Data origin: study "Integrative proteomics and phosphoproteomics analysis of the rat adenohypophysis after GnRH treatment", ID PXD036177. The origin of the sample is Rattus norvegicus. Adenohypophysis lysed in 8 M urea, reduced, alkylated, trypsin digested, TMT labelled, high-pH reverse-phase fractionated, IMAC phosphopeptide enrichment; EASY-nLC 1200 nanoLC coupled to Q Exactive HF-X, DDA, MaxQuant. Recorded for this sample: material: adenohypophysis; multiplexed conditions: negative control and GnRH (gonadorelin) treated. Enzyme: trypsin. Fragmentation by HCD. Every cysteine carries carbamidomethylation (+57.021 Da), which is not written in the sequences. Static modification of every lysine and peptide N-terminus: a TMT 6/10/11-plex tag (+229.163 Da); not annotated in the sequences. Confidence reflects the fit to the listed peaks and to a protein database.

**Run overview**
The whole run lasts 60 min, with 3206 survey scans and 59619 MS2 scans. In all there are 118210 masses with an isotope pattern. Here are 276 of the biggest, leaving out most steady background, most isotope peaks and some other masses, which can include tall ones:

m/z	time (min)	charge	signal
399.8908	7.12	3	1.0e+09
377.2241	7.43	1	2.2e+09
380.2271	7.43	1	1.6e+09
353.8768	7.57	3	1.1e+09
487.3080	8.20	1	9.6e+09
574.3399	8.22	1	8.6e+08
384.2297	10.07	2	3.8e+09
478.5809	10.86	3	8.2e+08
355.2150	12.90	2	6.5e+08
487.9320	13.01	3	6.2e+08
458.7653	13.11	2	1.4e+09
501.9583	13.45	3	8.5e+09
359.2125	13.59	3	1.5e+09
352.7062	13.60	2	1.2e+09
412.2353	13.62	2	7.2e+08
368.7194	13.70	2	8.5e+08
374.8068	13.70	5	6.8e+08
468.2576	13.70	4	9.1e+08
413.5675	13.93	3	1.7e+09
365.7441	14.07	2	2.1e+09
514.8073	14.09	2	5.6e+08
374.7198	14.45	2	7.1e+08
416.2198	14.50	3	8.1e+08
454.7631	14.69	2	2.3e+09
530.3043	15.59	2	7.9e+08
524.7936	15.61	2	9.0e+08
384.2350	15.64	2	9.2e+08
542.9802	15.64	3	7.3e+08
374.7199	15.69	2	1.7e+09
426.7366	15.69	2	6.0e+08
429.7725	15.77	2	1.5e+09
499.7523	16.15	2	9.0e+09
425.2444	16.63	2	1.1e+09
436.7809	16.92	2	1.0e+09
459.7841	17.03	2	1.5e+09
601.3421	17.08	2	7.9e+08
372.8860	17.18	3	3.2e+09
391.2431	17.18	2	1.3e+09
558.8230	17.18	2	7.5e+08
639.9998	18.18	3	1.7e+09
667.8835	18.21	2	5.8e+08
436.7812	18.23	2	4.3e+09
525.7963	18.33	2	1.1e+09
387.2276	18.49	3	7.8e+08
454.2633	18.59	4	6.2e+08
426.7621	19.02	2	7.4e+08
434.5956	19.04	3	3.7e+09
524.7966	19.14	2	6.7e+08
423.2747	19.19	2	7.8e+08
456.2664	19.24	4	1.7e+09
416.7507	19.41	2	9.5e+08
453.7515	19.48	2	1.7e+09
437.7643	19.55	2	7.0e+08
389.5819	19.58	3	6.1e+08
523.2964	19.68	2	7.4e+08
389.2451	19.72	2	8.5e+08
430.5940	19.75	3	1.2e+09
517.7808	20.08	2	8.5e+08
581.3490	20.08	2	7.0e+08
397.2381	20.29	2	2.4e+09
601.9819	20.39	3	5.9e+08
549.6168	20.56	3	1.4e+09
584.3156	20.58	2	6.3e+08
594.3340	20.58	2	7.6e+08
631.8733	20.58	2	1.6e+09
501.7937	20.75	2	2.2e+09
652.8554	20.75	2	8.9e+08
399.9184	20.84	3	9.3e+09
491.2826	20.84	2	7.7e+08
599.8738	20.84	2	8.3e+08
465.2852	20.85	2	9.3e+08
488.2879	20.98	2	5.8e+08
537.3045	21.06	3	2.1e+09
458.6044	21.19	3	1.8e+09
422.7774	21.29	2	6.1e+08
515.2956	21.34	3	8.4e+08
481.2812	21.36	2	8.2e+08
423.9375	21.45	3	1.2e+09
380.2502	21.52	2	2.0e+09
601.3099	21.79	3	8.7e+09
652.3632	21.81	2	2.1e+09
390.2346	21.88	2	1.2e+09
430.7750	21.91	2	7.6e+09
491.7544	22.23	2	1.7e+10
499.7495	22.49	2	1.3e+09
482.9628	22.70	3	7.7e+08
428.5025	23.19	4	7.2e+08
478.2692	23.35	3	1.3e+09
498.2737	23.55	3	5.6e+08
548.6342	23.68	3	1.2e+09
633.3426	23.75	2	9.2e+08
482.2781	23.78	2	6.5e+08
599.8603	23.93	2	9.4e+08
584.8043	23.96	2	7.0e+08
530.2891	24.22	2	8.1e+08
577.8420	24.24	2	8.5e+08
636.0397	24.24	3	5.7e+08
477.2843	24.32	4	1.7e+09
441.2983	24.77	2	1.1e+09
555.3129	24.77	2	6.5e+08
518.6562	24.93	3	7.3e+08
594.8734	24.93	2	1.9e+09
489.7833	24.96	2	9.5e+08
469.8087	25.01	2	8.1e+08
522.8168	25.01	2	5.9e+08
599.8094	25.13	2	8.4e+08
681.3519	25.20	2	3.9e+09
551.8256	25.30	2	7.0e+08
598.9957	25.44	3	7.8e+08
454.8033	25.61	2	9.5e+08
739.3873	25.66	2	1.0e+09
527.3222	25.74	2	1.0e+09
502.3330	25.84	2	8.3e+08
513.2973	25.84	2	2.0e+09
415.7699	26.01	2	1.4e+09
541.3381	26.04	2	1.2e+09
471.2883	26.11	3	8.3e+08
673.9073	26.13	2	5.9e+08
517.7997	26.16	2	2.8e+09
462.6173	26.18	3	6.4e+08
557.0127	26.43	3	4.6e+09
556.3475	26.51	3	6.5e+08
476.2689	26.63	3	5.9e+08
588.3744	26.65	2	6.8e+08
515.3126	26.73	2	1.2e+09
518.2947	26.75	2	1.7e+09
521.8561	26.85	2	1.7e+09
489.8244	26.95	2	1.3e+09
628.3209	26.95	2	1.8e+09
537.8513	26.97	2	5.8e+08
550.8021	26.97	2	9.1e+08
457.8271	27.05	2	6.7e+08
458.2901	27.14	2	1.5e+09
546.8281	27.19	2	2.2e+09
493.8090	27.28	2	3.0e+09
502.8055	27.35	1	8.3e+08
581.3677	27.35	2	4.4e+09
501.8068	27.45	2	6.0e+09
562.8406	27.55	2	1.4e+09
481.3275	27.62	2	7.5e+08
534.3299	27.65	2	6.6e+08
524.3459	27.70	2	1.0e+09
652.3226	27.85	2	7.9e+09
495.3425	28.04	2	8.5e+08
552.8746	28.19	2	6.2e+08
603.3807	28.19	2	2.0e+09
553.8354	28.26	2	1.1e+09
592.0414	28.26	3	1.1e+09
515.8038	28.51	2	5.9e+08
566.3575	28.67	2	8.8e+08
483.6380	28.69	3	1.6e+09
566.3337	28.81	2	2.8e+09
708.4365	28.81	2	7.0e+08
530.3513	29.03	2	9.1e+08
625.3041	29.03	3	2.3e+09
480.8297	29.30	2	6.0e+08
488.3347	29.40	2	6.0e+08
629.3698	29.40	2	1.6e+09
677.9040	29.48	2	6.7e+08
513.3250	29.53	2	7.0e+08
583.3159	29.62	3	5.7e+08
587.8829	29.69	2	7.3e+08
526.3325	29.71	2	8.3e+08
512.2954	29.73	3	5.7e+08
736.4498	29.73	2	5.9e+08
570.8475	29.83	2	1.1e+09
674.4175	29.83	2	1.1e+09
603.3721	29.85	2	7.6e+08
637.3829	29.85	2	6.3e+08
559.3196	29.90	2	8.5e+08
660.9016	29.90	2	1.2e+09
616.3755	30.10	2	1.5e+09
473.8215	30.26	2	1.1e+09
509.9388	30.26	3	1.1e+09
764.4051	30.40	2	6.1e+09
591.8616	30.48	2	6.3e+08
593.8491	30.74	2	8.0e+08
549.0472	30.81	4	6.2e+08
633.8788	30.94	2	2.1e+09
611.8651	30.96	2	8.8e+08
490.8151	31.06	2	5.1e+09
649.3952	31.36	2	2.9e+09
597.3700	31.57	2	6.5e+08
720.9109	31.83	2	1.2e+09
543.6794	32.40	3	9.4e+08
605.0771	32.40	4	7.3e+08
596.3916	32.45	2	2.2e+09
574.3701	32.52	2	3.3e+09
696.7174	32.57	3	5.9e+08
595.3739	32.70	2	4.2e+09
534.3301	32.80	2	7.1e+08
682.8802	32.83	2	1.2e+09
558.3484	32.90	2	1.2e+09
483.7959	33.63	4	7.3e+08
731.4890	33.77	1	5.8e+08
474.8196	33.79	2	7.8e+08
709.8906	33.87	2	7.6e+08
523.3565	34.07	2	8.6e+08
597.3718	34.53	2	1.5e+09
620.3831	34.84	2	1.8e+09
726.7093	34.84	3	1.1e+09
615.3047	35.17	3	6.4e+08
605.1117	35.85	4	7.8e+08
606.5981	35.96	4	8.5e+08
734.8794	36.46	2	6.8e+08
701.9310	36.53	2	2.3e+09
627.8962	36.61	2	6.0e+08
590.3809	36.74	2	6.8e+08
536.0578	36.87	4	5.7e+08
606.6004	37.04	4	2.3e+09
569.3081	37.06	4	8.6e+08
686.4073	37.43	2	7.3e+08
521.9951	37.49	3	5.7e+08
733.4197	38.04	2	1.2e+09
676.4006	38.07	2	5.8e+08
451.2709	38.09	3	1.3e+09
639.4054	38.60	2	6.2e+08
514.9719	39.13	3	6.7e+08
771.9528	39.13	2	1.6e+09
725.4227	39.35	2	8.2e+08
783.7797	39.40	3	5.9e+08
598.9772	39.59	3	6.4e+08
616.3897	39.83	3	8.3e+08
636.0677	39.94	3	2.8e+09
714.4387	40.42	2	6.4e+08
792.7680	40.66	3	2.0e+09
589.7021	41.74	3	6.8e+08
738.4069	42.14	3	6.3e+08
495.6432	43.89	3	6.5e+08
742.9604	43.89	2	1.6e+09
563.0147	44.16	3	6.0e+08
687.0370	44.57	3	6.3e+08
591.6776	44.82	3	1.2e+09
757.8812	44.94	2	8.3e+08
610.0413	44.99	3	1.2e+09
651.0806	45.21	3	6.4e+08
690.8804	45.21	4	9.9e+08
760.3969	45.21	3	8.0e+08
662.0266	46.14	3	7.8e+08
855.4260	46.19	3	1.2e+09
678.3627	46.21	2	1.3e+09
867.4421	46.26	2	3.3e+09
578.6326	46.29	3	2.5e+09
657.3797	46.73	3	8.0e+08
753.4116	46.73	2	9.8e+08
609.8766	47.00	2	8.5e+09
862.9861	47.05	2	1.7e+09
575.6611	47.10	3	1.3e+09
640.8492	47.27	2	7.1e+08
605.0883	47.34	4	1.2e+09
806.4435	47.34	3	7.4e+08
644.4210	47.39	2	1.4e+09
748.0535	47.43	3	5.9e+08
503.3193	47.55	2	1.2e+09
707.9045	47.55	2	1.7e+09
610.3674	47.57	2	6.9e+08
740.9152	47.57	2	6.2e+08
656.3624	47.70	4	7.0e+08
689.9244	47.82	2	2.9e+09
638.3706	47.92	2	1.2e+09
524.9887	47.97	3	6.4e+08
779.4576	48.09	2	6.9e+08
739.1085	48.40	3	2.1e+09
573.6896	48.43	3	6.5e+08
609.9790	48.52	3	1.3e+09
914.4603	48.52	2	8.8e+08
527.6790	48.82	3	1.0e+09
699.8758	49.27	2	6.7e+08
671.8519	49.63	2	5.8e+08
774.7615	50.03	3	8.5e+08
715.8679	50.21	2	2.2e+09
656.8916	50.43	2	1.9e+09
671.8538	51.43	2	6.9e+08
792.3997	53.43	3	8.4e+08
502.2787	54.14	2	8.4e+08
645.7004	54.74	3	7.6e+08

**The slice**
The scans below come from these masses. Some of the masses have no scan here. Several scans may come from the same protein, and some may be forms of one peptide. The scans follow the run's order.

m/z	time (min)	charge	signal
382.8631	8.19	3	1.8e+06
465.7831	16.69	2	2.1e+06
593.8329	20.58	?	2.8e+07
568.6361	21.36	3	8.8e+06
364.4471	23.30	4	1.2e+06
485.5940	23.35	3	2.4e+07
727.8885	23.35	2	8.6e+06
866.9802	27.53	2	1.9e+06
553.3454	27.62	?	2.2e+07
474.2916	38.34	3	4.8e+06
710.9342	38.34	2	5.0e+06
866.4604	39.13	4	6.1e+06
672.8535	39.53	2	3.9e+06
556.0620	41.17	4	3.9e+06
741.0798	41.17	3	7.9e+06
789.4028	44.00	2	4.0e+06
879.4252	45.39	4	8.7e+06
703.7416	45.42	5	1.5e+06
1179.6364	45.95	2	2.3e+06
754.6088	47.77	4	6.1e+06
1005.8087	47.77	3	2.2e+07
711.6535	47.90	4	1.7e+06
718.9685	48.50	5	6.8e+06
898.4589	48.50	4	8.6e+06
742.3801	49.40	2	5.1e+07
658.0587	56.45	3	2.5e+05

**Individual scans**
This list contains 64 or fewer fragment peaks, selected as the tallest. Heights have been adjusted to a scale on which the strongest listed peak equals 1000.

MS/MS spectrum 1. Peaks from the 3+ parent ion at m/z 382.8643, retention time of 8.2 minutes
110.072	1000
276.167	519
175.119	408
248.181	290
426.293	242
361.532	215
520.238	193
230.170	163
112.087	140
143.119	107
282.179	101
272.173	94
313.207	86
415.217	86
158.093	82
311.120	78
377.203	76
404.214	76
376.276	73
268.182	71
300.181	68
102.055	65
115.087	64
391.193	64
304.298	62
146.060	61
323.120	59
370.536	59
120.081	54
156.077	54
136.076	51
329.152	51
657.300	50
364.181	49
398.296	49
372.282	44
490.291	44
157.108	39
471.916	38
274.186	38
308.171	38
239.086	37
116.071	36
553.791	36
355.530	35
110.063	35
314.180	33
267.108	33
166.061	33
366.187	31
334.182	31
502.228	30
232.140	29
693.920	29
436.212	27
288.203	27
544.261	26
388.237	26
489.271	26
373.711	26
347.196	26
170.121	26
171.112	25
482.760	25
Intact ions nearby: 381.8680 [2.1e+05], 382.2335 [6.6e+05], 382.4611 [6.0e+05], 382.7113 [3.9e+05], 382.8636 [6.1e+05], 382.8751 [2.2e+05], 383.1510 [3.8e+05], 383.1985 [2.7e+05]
Assigned peaks:
175.119	y(1)
276.167	y(2)
391.193	y(3)
520.238	y(4)
657.300	y(5)
329.152	y(5)(2+)
377.203	b(1)
490.291	b(2)
314.180	b(3)(2+)
436.212	b(5)(2+)
157.108	y(1)-H2O
158.093	y(1)-NH3
502.228	y(4)-H2O
426.293	b(2)-CH4SO
361.532	precursor-CH4SO(3+)
267.108	int(HE)
102.055	immonium E
110.072	immonium H
112.087	immonium R-NH3
230.170	tag ion
Candidates, best first: {"M[Oxidation]IHEDTR": 0.99}

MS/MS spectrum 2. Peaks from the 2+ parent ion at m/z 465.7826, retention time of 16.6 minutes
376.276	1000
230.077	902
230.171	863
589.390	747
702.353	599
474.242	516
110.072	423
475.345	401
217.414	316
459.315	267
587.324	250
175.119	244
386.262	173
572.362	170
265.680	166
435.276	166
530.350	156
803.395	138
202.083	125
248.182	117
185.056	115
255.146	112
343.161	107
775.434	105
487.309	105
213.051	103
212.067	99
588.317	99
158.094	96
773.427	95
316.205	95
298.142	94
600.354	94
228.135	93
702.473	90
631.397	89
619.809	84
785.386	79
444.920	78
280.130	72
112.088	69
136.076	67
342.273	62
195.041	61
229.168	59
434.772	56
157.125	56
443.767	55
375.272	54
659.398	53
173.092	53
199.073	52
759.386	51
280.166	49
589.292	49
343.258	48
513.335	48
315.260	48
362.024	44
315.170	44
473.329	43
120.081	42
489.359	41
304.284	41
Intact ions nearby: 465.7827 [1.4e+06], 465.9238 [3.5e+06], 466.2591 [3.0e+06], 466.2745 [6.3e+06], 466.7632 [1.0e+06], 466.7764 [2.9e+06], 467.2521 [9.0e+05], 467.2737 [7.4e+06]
Assigned peaks:
175.119	y(1)
588.317	y(6)
343.258	b(1)
487.309	b(3)
659.398	b(5)
158.094	y(1)-NH3
255.146	y(2)-NH3
315.260	a(1)
459.315	a(3)
112.088	immonium R-NH3
230.171	tag ion
Candidates, best first: {"LGSATPR": 0.55}

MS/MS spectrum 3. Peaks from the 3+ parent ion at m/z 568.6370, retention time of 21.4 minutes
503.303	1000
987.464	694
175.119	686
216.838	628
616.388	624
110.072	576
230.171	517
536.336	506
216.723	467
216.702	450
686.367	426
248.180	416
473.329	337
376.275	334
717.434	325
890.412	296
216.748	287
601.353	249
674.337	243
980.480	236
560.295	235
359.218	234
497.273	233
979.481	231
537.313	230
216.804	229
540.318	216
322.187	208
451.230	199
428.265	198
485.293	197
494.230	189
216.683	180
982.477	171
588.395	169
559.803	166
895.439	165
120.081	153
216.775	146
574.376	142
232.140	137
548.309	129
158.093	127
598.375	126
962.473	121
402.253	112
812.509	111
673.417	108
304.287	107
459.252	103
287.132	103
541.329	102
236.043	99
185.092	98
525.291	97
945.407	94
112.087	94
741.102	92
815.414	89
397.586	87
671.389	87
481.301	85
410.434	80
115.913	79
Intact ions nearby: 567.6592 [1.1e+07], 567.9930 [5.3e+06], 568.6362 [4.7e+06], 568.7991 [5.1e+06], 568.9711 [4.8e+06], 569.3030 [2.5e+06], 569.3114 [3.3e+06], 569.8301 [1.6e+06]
Assigned peaks:
175.119	y(1)
322.187	y(2)
560.295	y(4)
674.337	y(5)
890.412	y(7)
987.464	y(8)
402.253	b(2)
503.303	b(3)
616.388	b(4)
717.434	b(5)
158.093	y(1)-NH3
485.293	b(3)-H2O
598.375	b(4)-H2O
588.395	a(4)
110.072	immonium H
112.087	immonium R-NH3
120.081	immonium F
230.171	tag ion
Candidates, best first: {"TATITPSENTHFR": 0.99}

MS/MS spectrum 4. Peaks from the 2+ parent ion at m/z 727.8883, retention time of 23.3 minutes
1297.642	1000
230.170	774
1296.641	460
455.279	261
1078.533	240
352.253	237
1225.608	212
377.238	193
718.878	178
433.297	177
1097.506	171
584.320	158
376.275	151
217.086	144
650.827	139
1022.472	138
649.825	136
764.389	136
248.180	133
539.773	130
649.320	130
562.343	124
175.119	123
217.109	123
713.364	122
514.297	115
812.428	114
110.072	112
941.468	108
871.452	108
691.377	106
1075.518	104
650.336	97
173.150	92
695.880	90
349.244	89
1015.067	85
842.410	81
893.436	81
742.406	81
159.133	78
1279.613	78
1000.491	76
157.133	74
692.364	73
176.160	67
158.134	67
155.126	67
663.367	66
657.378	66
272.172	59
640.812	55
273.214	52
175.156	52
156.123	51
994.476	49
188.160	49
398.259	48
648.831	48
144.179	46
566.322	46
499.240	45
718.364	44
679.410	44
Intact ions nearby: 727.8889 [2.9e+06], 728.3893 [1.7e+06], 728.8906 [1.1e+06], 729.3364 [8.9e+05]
Assigned peaks:
376.275	y(1)
433.297	y(2)
584.320	y(3)
713.364	y(4)
842.410	y(5)
941.468	y(6)
1078.533	y(7)
539.773	y(7)(2+)
377.238	b(1)
514.297	b(2)
742.406	b(4)
871.452	b(5)
1022.472	b(6)
349.244	a(1)
994.476	a(6)
718.878	precursor-H2O(2+)
110.072	immonium H
230.170	tag ion
Candidates, best first: {"FHVEEEGK plus a sodium ion in place of a proton (+21.982 Da), site not determined": 0.90}

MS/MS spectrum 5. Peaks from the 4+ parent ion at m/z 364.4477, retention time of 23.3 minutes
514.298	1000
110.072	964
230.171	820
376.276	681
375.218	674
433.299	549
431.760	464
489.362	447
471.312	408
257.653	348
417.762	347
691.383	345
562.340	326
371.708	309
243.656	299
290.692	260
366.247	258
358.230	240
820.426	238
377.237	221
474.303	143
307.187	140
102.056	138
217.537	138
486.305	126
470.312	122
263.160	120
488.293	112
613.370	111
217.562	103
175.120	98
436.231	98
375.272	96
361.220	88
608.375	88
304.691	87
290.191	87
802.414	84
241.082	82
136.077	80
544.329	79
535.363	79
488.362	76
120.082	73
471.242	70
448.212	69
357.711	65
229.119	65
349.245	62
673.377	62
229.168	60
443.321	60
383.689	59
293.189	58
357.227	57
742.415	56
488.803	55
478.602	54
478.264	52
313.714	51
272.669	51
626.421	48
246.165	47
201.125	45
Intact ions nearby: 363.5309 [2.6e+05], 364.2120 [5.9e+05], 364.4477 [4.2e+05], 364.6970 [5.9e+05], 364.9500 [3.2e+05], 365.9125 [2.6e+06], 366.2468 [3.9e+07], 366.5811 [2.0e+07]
The same neutral mass as scan 4, in a different charge state and at about the same time. Recurring here: that scan's b(1), b(2), b(4), y(1) and y(2).
Assigned peaks:
376.276	y(1)
433.299	y(2)
471.242	y(6)(2+)
377.237	b(1)
514.298	b(2)
257.653	b(2)(2+)
613.370	b(3)
307.187	b(3)(2+)
742.415	b(4)
371.708	b(4)(2+)
436.231	b(5)(2+)
349.245	a(1)
486.305	a(2)
102.056	immonium E
110.072	immonium H
120.082	immonium F
230.171	tag ion
Candidates, best first: {"FHVEEEGK + a sodium ion in place of a proton (+21.982 Da) (site open)": 0.90}

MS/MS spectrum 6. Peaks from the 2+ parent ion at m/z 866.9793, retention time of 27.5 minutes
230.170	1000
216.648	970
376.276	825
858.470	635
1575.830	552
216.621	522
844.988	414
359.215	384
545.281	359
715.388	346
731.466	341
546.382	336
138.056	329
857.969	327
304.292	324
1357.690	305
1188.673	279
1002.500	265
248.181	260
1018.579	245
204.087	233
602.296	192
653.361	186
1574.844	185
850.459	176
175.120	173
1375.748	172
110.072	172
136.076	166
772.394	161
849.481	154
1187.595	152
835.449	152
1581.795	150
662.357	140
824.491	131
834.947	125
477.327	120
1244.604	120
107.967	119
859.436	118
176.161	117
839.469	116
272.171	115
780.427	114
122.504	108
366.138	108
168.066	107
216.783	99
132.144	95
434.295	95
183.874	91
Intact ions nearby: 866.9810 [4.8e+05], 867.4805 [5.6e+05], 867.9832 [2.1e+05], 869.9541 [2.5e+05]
Assigned peaks:
376.276	y(1)
546.382	y(3)
731.466	y(5)
1018.579	y(8)
1188.673	y(10)
359.215	b(1)
545.281	b(3)
602.296	b(4)
715.388	b(5)
1002.500	b(8)
1244.604	b(11)
1357.690	b(12)
857.969	precursor-H2O(2+)
858.470	precursor-NH3(2+)
230.170	tag ion
Candidates, best first: {"EGEGLGTEGQGIK": 0.99}

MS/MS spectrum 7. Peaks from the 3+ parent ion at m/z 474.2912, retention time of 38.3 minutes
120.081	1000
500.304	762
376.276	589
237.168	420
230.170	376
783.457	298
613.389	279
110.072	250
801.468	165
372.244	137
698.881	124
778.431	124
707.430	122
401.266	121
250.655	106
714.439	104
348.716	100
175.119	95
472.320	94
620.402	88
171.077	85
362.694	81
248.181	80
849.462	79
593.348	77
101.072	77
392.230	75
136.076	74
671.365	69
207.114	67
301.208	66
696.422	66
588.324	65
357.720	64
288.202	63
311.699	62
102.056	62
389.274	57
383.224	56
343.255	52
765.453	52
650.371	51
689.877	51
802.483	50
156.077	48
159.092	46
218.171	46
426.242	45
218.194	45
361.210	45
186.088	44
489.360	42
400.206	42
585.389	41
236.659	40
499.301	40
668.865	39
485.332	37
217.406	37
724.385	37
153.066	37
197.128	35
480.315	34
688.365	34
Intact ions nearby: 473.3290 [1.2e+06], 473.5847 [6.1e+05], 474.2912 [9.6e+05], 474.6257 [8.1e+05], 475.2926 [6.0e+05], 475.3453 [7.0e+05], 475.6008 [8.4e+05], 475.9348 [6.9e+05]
Assigned peaks:
376.276	y(1)
237.168	y(2)(2+)
620.402	y(3)
707.430	y(4)
301.208	b(1)
372.244	b(2)
500.304	b(3)
613.389	b(4)
714.439	b(5)
801.468	b(6)
696.422	b(5)-H2O
783.457	b(6)-H2O
585.389	a(4)
101.072	immonium Q
120.081	immonium F
230.170	tag ion
Candidates, best first: {"AAQLTSFPK": 0.99}

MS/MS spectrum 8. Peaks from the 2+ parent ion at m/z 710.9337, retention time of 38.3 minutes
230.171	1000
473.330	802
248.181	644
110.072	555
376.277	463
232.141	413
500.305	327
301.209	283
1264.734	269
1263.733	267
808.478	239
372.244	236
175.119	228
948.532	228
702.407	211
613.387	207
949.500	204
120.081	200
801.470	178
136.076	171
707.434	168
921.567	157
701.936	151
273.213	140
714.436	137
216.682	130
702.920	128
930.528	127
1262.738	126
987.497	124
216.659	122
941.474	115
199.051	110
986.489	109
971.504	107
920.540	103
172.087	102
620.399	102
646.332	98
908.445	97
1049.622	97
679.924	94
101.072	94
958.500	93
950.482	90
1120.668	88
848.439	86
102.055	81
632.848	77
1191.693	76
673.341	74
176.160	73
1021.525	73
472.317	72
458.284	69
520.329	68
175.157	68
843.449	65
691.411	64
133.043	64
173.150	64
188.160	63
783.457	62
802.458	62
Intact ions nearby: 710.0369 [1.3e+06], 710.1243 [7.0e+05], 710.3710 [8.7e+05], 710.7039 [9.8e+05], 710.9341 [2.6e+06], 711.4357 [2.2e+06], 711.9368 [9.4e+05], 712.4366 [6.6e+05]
Same neutral mass as scan 7, in a different charge state and at about the same time. The peaks in common include scan 7's b(2), b(3), b(4), b(5), b(6), y(1), y(3) and y(4).
Assigned peaks:
376.277	y(1)
473.330	y(2)
620.399	y(3)
707.434	y(4)
808.478	y(5)
921.567	y(6)
1049.622	y(7)
1120.668	y(8)
301.209	b(1)
372.244	b(2)
500.305	b(3)
613.387	b(4)
714.436	b(5)
801.470	b(6)
948.532	b(7)
783.457	b(6)-H2O
930.528	b(7)-H2O
273.213	a(1)
920.540	a(7)
101.072	immonium Q
120.081	immonium F
230.171	tag ion
Candidates, best first: {"AAQLTSFPK": 0.99}

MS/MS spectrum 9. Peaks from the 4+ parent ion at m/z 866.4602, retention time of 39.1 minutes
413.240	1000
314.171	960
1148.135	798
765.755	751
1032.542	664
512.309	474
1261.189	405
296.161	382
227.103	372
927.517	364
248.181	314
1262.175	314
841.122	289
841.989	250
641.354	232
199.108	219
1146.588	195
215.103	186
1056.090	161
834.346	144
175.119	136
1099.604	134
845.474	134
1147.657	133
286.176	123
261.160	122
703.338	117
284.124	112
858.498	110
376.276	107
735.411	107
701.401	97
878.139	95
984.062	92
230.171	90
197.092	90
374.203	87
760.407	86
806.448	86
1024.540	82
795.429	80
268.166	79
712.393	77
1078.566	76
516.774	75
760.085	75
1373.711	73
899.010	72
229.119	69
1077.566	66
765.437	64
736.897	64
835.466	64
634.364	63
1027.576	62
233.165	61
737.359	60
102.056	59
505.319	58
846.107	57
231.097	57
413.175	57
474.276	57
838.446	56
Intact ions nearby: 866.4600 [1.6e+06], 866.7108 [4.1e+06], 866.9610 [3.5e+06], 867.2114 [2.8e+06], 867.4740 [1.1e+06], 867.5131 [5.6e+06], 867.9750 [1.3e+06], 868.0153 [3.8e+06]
Assigned peaks: -
Candidates, best first: no peptide assigned

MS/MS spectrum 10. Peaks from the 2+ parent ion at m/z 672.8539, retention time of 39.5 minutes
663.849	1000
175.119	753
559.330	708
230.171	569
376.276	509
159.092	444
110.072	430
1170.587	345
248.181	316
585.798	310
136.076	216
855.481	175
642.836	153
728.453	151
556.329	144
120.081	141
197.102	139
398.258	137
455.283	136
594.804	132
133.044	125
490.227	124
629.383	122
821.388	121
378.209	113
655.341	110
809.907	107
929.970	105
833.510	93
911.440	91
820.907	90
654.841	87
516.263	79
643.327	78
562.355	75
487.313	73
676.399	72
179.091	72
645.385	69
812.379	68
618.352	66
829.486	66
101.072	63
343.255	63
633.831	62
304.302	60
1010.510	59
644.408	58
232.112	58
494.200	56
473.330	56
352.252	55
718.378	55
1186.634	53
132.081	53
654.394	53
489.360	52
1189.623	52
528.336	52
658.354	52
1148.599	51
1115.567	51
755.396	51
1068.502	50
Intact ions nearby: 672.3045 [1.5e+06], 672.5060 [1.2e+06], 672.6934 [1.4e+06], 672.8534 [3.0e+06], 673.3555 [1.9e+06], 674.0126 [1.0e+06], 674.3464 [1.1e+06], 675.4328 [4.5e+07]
Assigned peaks: -
Candidates, best first: no peptide assigned

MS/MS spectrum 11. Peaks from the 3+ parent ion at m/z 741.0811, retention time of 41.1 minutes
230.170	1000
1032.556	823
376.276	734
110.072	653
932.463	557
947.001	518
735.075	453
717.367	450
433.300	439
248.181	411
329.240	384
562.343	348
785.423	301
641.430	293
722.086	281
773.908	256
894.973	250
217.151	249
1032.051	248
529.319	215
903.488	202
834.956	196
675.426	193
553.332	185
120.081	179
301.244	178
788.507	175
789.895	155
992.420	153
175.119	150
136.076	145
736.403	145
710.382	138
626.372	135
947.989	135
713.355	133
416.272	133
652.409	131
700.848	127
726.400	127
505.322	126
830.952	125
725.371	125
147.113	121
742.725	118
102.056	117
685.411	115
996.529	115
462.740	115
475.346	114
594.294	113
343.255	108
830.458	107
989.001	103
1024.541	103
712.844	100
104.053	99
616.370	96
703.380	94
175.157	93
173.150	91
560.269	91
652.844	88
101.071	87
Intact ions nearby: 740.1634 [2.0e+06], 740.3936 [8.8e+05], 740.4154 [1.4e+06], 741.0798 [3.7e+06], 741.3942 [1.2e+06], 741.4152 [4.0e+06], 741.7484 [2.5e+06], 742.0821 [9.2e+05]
Assigned peaks:
376.276	y(1)
433.300	y(2)
217.151	y(2)(2+)
562.343	y(3)
675.426	y(4)
788.507	y(5)
785.423	y(14)(2+)
834.956	y(15)(2+)
903.488	y(16)(2+)
947.001	y(17)(2+)
329.240	b(1)
416.272	b(2)
553.332	b(3)
717.367	b(13)(2+)
773.908	b(14)(2+)
830.458	b(15)(2+)
894.973	b(16)(2+)
301.244	a(1)
735.075	precursor-H2O(3+)
102.056	immonium E
110.072	immonium H
230.170	tag ion
830.952	b(15)(2+) isotope
Candidates, best first: {"VSHVSTGGGASLELLEGK, carrying a sodium ion in place of a proton (+21.982 Da) at an undetermined site": 0.90}

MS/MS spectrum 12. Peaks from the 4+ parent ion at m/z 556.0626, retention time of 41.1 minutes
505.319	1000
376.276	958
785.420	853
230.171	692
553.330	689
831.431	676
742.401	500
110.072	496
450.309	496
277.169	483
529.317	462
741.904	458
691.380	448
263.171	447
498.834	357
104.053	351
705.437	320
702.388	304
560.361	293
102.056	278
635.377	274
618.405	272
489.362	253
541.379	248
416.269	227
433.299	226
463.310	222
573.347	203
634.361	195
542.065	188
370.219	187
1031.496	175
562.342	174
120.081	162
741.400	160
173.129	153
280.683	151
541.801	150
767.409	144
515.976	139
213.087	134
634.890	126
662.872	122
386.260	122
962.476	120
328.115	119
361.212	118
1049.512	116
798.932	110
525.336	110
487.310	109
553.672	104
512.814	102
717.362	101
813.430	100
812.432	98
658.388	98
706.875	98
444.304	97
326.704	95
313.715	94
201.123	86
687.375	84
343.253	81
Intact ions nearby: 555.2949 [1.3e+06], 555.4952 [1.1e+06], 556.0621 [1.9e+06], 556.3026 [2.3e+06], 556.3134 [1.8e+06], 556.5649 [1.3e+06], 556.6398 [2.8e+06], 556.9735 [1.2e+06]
The same neutral mass as scan 11, at another charge and at about the same time. The peaks in common include scan 11's b(2), b(3), b(13)(2+), y(1), y(2), y(3) and y(14)(2+).
Assigned peaks:
376.276	y(1)
433.299	y(2)
562.342	y(3)
634.361	y(10)(2+)
662.872	y(11)(2+)
691.380	y(12)(2+)
741.904	y(13)(2+)
785.420	y(14)(2+)
416.269	b(2)
553.330	b(3)
277.169	b(3)(2+)
326.704	b(4)(2+)
370.219	b(5)(2+)
717.362	b(13)(2+)
361.212	b(5)-H2O(2+)
525.336	a(3)
102.056	immonium E
110.072	immonium H
230.171	tag ion
742.401	y(13)(2+) isotope
Candidates, best first: {"VSHVSTGGGASLELLEGK, carrying a sodium ion in place of a proton (+21.982 Da) at an undetermined site": 0.90}

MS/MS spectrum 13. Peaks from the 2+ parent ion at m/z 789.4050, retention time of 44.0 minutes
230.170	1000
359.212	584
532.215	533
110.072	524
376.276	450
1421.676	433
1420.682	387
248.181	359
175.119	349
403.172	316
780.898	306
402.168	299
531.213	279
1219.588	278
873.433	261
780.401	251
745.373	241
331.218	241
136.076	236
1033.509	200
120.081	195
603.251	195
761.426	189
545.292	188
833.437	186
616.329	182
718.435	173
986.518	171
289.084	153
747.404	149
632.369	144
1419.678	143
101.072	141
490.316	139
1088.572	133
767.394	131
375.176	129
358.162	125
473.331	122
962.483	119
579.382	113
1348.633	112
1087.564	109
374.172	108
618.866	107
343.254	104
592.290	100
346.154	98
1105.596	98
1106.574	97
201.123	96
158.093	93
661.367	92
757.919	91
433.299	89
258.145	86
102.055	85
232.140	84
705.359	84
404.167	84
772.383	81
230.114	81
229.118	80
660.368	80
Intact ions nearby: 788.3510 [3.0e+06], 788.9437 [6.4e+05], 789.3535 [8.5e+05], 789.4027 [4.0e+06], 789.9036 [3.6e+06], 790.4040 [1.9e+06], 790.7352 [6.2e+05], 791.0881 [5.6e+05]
Assigned peaks:
175.119	y(1)
232.140	y(2)
592.290	y(5)
833.437	y(7)
962.483	y(8)
1033.509	y(9)
1219.588	y(10)
359.212	b(1)
545.292	b(2)
616.329	b(3)
745.373	b(4)
873.433	b(5)
986.518	b(6)
1087.564	b(7)
158.093	y(1)-NH3
346.154	y(3)-NH3
331.218	a(1)
780.401	precursor-H2O(2+)
780.898	precursor-NH3(2+)
101.072	immonium Q
102.055	immonium E
230.170	tag ion
1088.572	b(7) isotope
Candidates, best first: {"EWAEQLTQMGR": 0.99}

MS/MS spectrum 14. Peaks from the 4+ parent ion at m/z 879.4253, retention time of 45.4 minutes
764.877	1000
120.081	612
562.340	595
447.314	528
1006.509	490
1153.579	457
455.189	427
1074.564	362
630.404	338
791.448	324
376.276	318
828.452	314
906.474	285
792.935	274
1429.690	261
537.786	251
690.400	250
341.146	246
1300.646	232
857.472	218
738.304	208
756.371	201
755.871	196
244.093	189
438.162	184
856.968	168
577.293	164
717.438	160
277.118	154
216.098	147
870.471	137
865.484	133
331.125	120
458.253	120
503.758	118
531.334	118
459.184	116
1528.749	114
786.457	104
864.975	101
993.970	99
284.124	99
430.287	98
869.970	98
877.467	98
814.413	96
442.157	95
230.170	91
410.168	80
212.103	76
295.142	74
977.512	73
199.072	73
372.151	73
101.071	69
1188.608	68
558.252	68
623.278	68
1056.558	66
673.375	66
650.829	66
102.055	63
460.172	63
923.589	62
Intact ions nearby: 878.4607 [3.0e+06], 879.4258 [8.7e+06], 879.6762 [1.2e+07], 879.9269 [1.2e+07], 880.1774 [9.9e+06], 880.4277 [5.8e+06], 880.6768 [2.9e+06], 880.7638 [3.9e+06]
Assigned peaks:
376.276	y(1)
447.314	y(2)
562.340	y(3)
690.400	y(4)
791.448	y(5)
906.474	y(6)
977.512	y(7)
1074.564	y(8)
537.786	y(8)(2+)
1188.608	y(9)
1528.749	y(13)
764.877	y(13)(2+)
814.413	y(14)(2+)
430.287	b(2)
531.334	b(3)
630.404	b(4)
717.438	b(5)
877.467	b(6)
1006.509	b(7)
1153.579	b(8)
1300.646	b(9)
1429.690	b(10)
673.375	y(4)-NH3
1056.558	y(8)-H2O
755.871	y(13)-H2O(2+)
756.371	y(13)-NH3(2+)
212.103	int(NP)
216.098	int(SQ)
244.093	int(QD)
277.118	int(EF)
284.124	int(PAD)
331.125	int(SQD)
341.146	int(ENP)
372.151	int(QDQ)
455.189	int(PGGEN)
459.184	int(SQDQ)
101.071	immonium Q
102.055	immonium E
120.081	immonium F
230.170	tag ion
Candidates, best first: {"TVTVSCEFFESQDQVPGGENPADTQDAK": 0.99}

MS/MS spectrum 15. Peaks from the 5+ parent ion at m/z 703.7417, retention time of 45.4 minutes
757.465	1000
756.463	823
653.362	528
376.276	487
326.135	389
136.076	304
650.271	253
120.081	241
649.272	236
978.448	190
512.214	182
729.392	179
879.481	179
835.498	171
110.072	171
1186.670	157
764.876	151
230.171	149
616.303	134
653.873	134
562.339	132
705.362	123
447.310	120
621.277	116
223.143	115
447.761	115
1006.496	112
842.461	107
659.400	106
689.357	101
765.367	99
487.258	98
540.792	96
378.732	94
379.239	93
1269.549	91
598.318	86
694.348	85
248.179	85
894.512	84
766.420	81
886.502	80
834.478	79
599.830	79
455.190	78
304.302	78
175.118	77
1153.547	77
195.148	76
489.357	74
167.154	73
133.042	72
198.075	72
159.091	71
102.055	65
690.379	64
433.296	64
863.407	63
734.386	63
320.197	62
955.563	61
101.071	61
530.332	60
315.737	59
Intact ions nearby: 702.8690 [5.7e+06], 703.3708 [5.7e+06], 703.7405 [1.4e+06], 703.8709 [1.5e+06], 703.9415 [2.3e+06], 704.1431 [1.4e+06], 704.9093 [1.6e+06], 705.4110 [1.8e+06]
The same neutral mass as scan 14, at another charge and at about the same time. Shared peaks include that scan's b(7), y(1), y(2), y(3) and y(13)(2+).
Assigned peaks:
376.276	y(1)
447.310	y(2)
562.339	y(3)
764.876	y(13)(2+)
1006.496	b(7)
101.071	immonium Q
102.055	immonium E
120.081	immonium F
133.042	immonium C(cam)
230.171	tag ion
Candidates, best first: {"TVTVSCEFFESQDQVPGGENPADTQDAK": 0.60}

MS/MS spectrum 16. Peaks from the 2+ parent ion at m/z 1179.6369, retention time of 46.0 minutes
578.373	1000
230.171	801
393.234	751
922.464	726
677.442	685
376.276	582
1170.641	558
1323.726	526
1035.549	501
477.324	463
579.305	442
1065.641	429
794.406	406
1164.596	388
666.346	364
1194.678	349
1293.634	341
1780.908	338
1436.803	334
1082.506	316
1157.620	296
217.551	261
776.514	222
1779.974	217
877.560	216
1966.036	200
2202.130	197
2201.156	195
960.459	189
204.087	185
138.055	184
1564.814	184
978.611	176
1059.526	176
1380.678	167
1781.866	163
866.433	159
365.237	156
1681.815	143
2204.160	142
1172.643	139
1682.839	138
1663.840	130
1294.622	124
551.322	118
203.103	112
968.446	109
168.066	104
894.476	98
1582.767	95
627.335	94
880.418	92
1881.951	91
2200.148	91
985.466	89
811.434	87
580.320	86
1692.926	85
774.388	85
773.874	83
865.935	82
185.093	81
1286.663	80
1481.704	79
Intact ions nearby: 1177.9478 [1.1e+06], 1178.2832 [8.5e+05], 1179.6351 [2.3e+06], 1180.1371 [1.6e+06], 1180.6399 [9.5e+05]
Assigned peaks:
376.276	y(1)
477.324	y(2)
578.373	y(3)
677.442	y(4)
776.514	y(5)
877.560	y(6)
978.611	y(7)
1065.641	y(8)
1194.678	y(9)
1323.726	y(10)
1436.803	y(11)
1692.926	y(13)
1779.974	y(14)
1966.036	y(15)
393.234	b(1)
666.346	b(3)
794.406	b(4)
922.464	b(5)
1035.549	b(6)
1164.596	b(7)
1293.634	b(8)
1380.678	b(9)
1481.704	b(10)
1582.767	b(11)
1681.815	b(12)
1780.908	b(13)
1881.951	b(14)
1663.840	b(12)-H2O
365.237	a(1)
551.322	a(2)
1170.641	precursor-H2O(2+)
185.093	int(TT-H2O)
203.103	int(TT)
230.171	tag ion
Candidates, best first: {"YWSQQIEESTTVVTTK": 0.99}

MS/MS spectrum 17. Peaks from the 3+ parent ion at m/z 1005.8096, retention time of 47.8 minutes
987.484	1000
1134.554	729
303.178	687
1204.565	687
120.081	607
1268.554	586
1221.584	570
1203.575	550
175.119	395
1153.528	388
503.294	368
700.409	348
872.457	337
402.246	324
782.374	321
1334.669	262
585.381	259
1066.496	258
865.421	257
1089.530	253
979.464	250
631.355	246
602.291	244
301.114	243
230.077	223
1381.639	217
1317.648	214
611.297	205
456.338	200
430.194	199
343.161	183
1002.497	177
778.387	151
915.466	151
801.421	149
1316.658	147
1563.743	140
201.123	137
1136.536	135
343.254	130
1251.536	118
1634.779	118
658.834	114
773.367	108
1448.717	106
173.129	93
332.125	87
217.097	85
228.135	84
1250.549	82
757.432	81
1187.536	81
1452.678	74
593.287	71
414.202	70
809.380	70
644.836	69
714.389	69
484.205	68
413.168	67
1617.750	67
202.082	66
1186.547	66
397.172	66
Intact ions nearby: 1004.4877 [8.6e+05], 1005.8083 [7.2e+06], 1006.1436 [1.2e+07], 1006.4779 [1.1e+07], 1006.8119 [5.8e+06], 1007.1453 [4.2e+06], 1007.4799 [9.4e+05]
Assigned peaks:
175.119	y(1)
303.178	y(2)
402.246	y(3)
503.294	y(4)
631.355	y(5)
778.387	y(6)
865.421	y(7)
979.464	y(8)
1066.496	y(9)
1153.528	y(10)
1268.554	y(11)
1381.639	y(12)
1452.678	y(13)
343.254	b(1)
456.338	b(2)
585.381	b(3)
700.409	b(4)
757.432	b(5)
872.457	b(6)
987.484	b(7)
1134.554	b(8)
1221.584	b(9)
1334.669	b(10)
1448.717	b(11)
1563.743	b(12)
1634.779	b(13)
714.389	y(6)-CH4SO
801.421	y(7)-CH4SO
915.466	y(8)-CH4SO
1002.497	y(9)-CH4SO
1089.530	y(10)-CH4SO
1250.549	y(11)-H2O
1251.536	y(11)-NH3
1317.648	y(12)-CH4SO
1203.575	b(9)-H2O
1316.658	b(10)-H2O
1617.750	b(13)-NH3
173.129	int(SL-CO)
201.123	int(SL)
202.082	int(SN)
228.135	int(LN)
230.077	int(ND)
301.114	int(NDA)
343.161	int(LND)
430.194	int(SLND)
120.081	immonium F
Candidates, best first: {"LLEDGDDFSLNDALDSSNSM[Oxidation]QTVQR": 0.99}

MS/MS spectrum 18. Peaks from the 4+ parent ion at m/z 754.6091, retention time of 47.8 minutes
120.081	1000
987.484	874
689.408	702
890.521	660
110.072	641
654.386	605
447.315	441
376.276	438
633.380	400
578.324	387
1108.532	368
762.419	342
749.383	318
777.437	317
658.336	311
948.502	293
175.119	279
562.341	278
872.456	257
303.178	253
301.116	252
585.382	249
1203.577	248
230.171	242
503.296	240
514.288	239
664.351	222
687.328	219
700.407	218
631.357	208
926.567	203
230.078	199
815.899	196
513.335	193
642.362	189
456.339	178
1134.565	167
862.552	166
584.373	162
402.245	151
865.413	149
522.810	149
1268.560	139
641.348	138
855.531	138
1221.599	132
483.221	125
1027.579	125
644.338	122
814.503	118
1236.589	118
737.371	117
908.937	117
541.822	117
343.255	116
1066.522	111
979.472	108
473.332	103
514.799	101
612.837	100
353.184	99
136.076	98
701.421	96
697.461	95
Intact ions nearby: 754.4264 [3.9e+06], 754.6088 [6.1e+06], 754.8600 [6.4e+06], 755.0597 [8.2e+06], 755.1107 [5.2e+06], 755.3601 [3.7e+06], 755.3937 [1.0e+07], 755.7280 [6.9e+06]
The same neutral mass as scan 17, at another charge and at about the same time. Shared peaks include scan 17's y(1), y(2), y(3), y(4), y(5), y(7), y(8) and y(11).
Assigned peaks:
175.119	y(1)
303.178	y(2)
402.245	y(3)
503.296	y(4)
631.357	y(5)
865.413	y(7)
979.472	y(8)
1268.560	y(11)
343.255	b(1)
456.339	b(2)
585.382	b(3)
700.407	b(4)
872.456	b(6)
987.484	b(7)
1134.565	b(8)
1221.599	b(9)
1203.577	b(9)-H2O
301.116	int(NDA)
120.081	immonium F
230.171	tag ion
Candidates, best first: {"LLEDGDDFSLNDALDSSNSM[Oxidation]QTVQR": 0.99}
Probably mixed in: SFAELLHQCWEADAK, 3+, precursor 755.06. Ions: y(1) 376.276, y(2) 447.315, y(3) 562.341, y(4) 633.380, b(4) 664.351, y(5) 762.419, b(5) 777.437, b(6) 890.521, y(6) 948.502, b(7) 1027.579, y(7) 1108.532, y(8) 1236.589

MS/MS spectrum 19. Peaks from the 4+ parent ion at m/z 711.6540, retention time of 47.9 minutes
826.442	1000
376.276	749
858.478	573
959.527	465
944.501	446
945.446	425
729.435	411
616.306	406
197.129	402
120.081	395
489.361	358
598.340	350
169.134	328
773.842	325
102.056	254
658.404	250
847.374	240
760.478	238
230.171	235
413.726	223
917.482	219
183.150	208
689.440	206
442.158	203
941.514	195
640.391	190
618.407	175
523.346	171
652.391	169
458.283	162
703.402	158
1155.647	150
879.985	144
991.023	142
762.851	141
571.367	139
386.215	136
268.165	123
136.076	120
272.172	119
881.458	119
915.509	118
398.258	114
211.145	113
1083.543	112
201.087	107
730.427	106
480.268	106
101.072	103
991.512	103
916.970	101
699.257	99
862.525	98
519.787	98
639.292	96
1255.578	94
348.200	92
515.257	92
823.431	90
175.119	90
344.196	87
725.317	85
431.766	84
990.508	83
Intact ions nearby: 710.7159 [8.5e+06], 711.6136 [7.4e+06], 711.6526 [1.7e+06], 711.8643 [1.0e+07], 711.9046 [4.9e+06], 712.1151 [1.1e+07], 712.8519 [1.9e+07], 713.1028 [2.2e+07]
Assigned peaks:
376.276	y(1)
489.361	y(2)
618.407	y(3)
689.440	y(4)
760.478	y(5)
598.340	b(4)
826.442	b(6)
823.431	b(11)(2+)
879.985	b(12)(2+)
944.501	b(13)(2+)
268.165	int(PVA)
102.056	immonium E
136.076	immonium Y
230.171	tag ion
Candidates, best first: {"PDGVPMPDKYSLEPVAAELK": 0.99}

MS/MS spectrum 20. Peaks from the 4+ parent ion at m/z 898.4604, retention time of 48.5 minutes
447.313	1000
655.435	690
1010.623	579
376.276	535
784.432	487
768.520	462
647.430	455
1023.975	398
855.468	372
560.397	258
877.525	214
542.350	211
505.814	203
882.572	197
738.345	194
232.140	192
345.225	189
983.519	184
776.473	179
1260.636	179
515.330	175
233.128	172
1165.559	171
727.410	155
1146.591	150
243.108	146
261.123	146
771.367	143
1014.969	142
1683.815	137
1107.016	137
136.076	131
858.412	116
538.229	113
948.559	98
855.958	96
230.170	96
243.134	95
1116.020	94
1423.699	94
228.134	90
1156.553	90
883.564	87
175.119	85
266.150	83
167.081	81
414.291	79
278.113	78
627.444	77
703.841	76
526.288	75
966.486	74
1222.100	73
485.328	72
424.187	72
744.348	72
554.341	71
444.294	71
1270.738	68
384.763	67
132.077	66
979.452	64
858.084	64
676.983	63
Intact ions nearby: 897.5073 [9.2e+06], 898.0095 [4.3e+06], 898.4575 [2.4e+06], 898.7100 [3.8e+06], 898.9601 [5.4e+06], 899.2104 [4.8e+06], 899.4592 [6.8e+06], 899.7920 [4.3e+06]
Assigned peaks:
376.276	y(1)
447.313	y(2)
560.397	y(3)
647.430	y(4)
776.473	y(5)
877.525	y(6)
948.559	y(7)
858.412	b(5)
1023.975	b(16)(2+)
1116.020	b(18)(2+)
744.348	b(18)(3+)
1165.559	b(19)(2+)
1222.100	b(20)(2+)
858.084	b(21)(3+)
979.452	b(15)-H2O(2+)
1014.969	b(16)-H2O(2+)
1107.016	b(18)-H2O(2+)
1156.553	b(19)-H2O(2+)
526.288	int(PSVLE)
230.170	tag ion
Candidates, best first: {"IHSMCPDCPHPVDLSAPSVLEAATESLAK": 0.90}

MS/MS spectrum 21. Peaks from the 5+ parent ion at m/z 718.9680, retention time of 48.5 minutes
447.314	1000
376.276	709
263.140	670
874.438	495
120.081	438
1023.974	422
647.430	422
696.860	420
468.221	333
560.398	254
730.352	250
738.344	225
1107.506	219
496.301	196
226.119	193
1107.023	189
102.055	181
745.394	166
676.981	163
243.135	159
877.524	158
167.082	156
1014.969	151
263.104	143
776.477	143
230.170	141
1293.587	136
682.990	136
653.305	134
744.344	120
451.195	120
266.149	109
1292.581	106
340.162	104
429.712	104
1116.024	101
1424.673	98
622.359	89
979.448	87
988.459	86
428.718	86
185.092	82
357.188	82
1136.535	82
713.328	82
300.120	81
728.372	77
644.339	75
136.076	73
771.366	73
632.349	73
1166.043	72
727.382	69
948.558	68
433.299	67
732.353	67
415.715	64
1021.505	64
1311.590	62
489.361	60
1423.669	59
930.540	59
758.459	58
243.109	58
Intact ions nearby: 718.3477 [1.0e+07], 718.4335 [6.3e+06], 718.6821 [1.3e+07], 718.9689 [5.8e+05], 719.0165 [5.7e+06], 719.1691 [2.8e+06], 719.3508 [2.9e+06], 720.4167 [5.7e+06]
Same neutral mass as scan 20, at another charge and at about the same time. Shared peaks include scan 20's b(18)(3+), y(1), y(2), y(3), y(4), y(5), y(6) and y(7).
Assigned peaks:
376.276	y(1)
447.314	y(2)
560.398	y(3)
647.430	y(4)
776.477	y(5)
877.524	y(6)
948.558	y(7)
429.712	b(5)(2+)
988.459	b(15)(2+)
1023.974	b(16)(2+)
682.990	b(16)(3+)
1116.024	b(18)(2+)
744.344	b(18)(3+)
758.459	y(5)-H2O
930.540	y(7)-H2O
622.359	y(10)-H2O(2+)
979.448	b(15)-H2O(2+)
1014.969	b(16)-H2O(2+)
1107.023	b(18)-H2O(2+)
102.055	immonium E
230.170	tag ion
Candidates, best first: {"IHSMCPDCPHPVDLSAPSVLEAATESLAK": 0.90}

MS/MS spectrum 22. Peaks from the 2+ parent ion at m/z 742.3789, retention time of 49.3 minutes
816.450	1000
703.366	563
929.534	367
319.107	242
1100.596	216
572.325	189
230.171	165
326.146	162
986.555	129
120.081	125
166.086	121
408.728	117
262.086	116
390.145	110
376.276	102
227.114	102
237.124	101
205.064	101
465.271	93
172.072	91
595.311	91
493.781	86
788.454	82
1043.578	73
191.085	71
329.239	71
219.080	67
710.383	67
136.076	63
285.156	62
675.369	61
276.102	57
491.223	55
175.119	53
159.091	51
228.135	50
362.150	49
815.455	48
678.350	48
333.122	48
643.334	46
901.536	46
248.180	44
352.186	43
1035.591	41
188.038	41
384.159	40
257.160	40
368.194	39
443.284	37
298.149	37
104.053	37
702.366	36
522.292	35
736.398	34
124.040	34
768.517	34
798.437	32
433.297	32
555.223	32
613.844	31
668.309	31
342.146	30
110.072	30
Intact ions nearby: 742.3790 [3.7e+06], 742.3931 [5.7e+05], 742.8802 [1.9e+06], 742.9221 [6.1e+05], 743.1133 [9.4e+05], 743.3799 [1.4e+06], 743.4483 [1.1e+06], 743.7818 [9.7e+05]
Assigned peaks:
166.086	y(1)
237.124	y(2)
384.159	y(3)
555.223	y(6)
668.309	y(7)
329.239	b(1)
443.284	b(2)
572.325	b(3)
703.366	b(4)
816.450	b(5)
929.534	b(6)
986.555	b(7)
1043.578	b(8)
1100.596	b(9)
491.223	y(6)-CH4SO
798.437	b(5)-H2O
675.369	a(4)
788.454	a(5)
901.536	a(6)
710.383	precursor-CH4SO(2+)
172.072	int(GGG)
191.085	int(M[Oxidation]A-CO)
205.064	int(GM[Oxidation])
219.080	int(M[Oxidation]A)
228.135	int(IGG)
262.086	int(GGM[Oxidation])
276.102	int(GM[Oxidation]A)
285.156	int(IGGG)
319.107	int(GGGM[Oxidation])
333.122	int(GGM[Oxidation]A)
104.053	immonium M
120.081	immonium F
230.171	tag ion
Candidates, best first: {"VNEMIIGGGM[Oxidation]AF": 0.99}

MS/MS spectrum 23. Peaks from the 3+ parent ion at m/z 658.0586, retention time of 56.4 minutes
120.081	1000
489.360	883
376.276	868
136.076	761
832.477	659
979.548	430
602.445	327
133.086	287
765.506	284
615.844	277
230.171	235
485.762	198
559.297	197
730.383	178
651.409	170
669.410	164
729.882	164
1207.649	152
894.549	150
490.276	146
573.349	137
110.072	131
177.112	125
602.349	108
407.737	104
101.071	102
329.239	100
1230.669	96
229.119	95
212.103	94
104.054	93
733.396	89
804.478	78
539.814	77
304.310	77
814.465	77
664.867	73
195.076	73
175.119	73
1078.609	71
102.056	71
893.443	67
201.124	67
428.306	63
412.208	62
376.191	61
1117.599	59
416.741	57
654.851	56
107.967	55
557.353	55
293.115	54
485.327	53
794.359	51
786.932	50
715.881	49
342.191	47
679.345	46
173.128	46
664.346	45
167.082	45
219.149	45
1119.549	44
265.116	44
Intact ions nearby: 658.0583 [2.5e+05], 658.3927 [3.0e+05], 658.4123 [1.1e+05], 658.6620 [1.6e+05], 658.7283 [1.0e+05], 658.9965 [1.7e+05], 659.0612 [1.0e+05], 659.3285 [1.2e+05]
Assigned peaks:
376.276	y(1)
489.360	y(2)
602.445	y(3)
765.506	y(4)
894.549	y(5)
329.239	b(1)
428.306	b(2)
485.327	b(3)
669.410	b(5)
832.477	b(6)
979.548	b(7)
1078.609	b(8)
1207.649	b(9)
651.409	b(5)-H2O
814.465	b(6)-H2O
804.478	a(6)
201.124	int(VE-CO)
229.119	int(VE)
265.116	int(EY-CO)
293.115	int(EY)
102.056	immonium E
120.081	immonium F
136.076	immonium Y
230.171	tag ion
Candidates, best first: {"VVGPSYFVEYLIK": 0.99}

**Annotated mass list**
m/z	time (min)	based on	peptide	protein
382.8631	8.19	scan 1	M[Oxidation]IHEDTR	Pogz
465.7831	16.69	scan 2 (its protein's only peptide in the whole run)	LGSATPR (uncertain)	Ubxn2a, if the peptide is right (rests on one peptide)
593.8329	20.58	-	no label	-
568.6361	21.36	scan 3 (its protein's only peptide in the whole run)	TATITPSENTHFR	Lpin2 (rests on one peptide)
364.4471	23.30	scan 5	FHVEEEGK with a sodium ion in place of a proton (+21.982 Da); the site is not settled	Pgk1
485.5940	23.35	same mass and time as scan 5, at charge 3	FHVEEEGK and a sodium ion in place of a proton (+21.982 Da), position not fixed by the fragments	Pgk1
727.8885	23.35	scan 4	FHVEEEGK + a sodium ion in place of a proton (+21.982 Da) (site open)	Pgk1
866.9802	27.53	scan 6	EGEGLGTEGQGIK	Sugp1
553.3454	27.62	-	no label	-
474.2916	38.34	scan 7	AAQLTSFPK	Pogz
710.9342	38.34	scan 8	AAQLTSFPK	Pogz
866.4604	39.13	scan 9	no label	-
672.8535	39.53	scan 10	no label	-
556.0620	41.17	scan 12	VSHVSTGGGASLELLEGK, carrying a sodium ion in place of a proton (+21.982 Da) at an undetermined site	Pgk1
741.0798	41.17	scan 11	VSHVSTGGGASLELLEGK + a sodium ion in place of a proton (+21.982 Da) (site open)	Pgk1
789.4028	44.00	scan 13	EWAEQLTQMGR	Sugp1
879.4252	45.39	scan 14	TVTVSCEFFESQDQVPGGENPADTQDAK	Fetub
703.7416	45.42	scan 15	TVTVSCEFFESQDQVPGGENPADTQDAK (uncertain)	Fetub, if the peptide is right
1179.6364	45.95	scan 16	YWSQQIEESTTVVTTK	Krt18 (or a close relative)
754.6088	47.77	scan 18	LLEDGDDFSLNDALDSSNSM[Oxidation]QTVQR	Krt18 (or a close relative)
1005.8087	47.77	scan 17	LLEDGDDFSLNDALDSSNSM[Oxidation]QTVQR	Krt18 (or a close relative)
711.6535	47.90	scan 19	PDGVPMPDKYSLEPVAAELK	Pgk1
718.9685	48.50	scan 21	IHSMCPDCPHPVDLSAPSVLEAATESLAK	Fetub
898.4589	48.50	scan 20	IHSMCPDCPHPVDLSAPSVLEAATESLAK	Fetub
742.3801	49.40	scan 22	VNEMIIGGGM[Oxidation]AF	Pgk1
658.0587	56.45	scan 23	VVGPSYFVEYLIK	Fetub

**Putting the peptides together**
- Scans 1, 7 and 8: 2 peptides of Pogo transposable element derived with ZNF domain (Pogz, A0ABK0LDR4). These scans cover residues 564-572 and 694-700 of its 1496 residues.
- Scans 4, 5, 11, 12, 19 and 22: 4 peptides of Phosphoglycerate kinase 1 (Pgk1, P16617). These scans cover residues 67-86, 124-131, 231-242 and 389-406 of its 417 residues.
- Scans 6 and 13: 2 peptides of SURP and G-patch domain-containing protein 1 (Sugp1, Q68FU8). These scans cover residues 509-519 and 576-588 of its 644 residues.
- Scans 14, 20, 21 and 23: 3 peptides of Fetuin-B (Fetub, Q9QX79). These scans cover residues 150-178, 201-213 and 255-282 of its 378 residues. Scan 15 may belong here too.
- Scans 16, 17 and 18: 2 peptides of Keratin, type I cytoskeletal 18 (Krt18, Q5BJY9). These scans cover residues 263-278 and 376-400 of its 423 residues.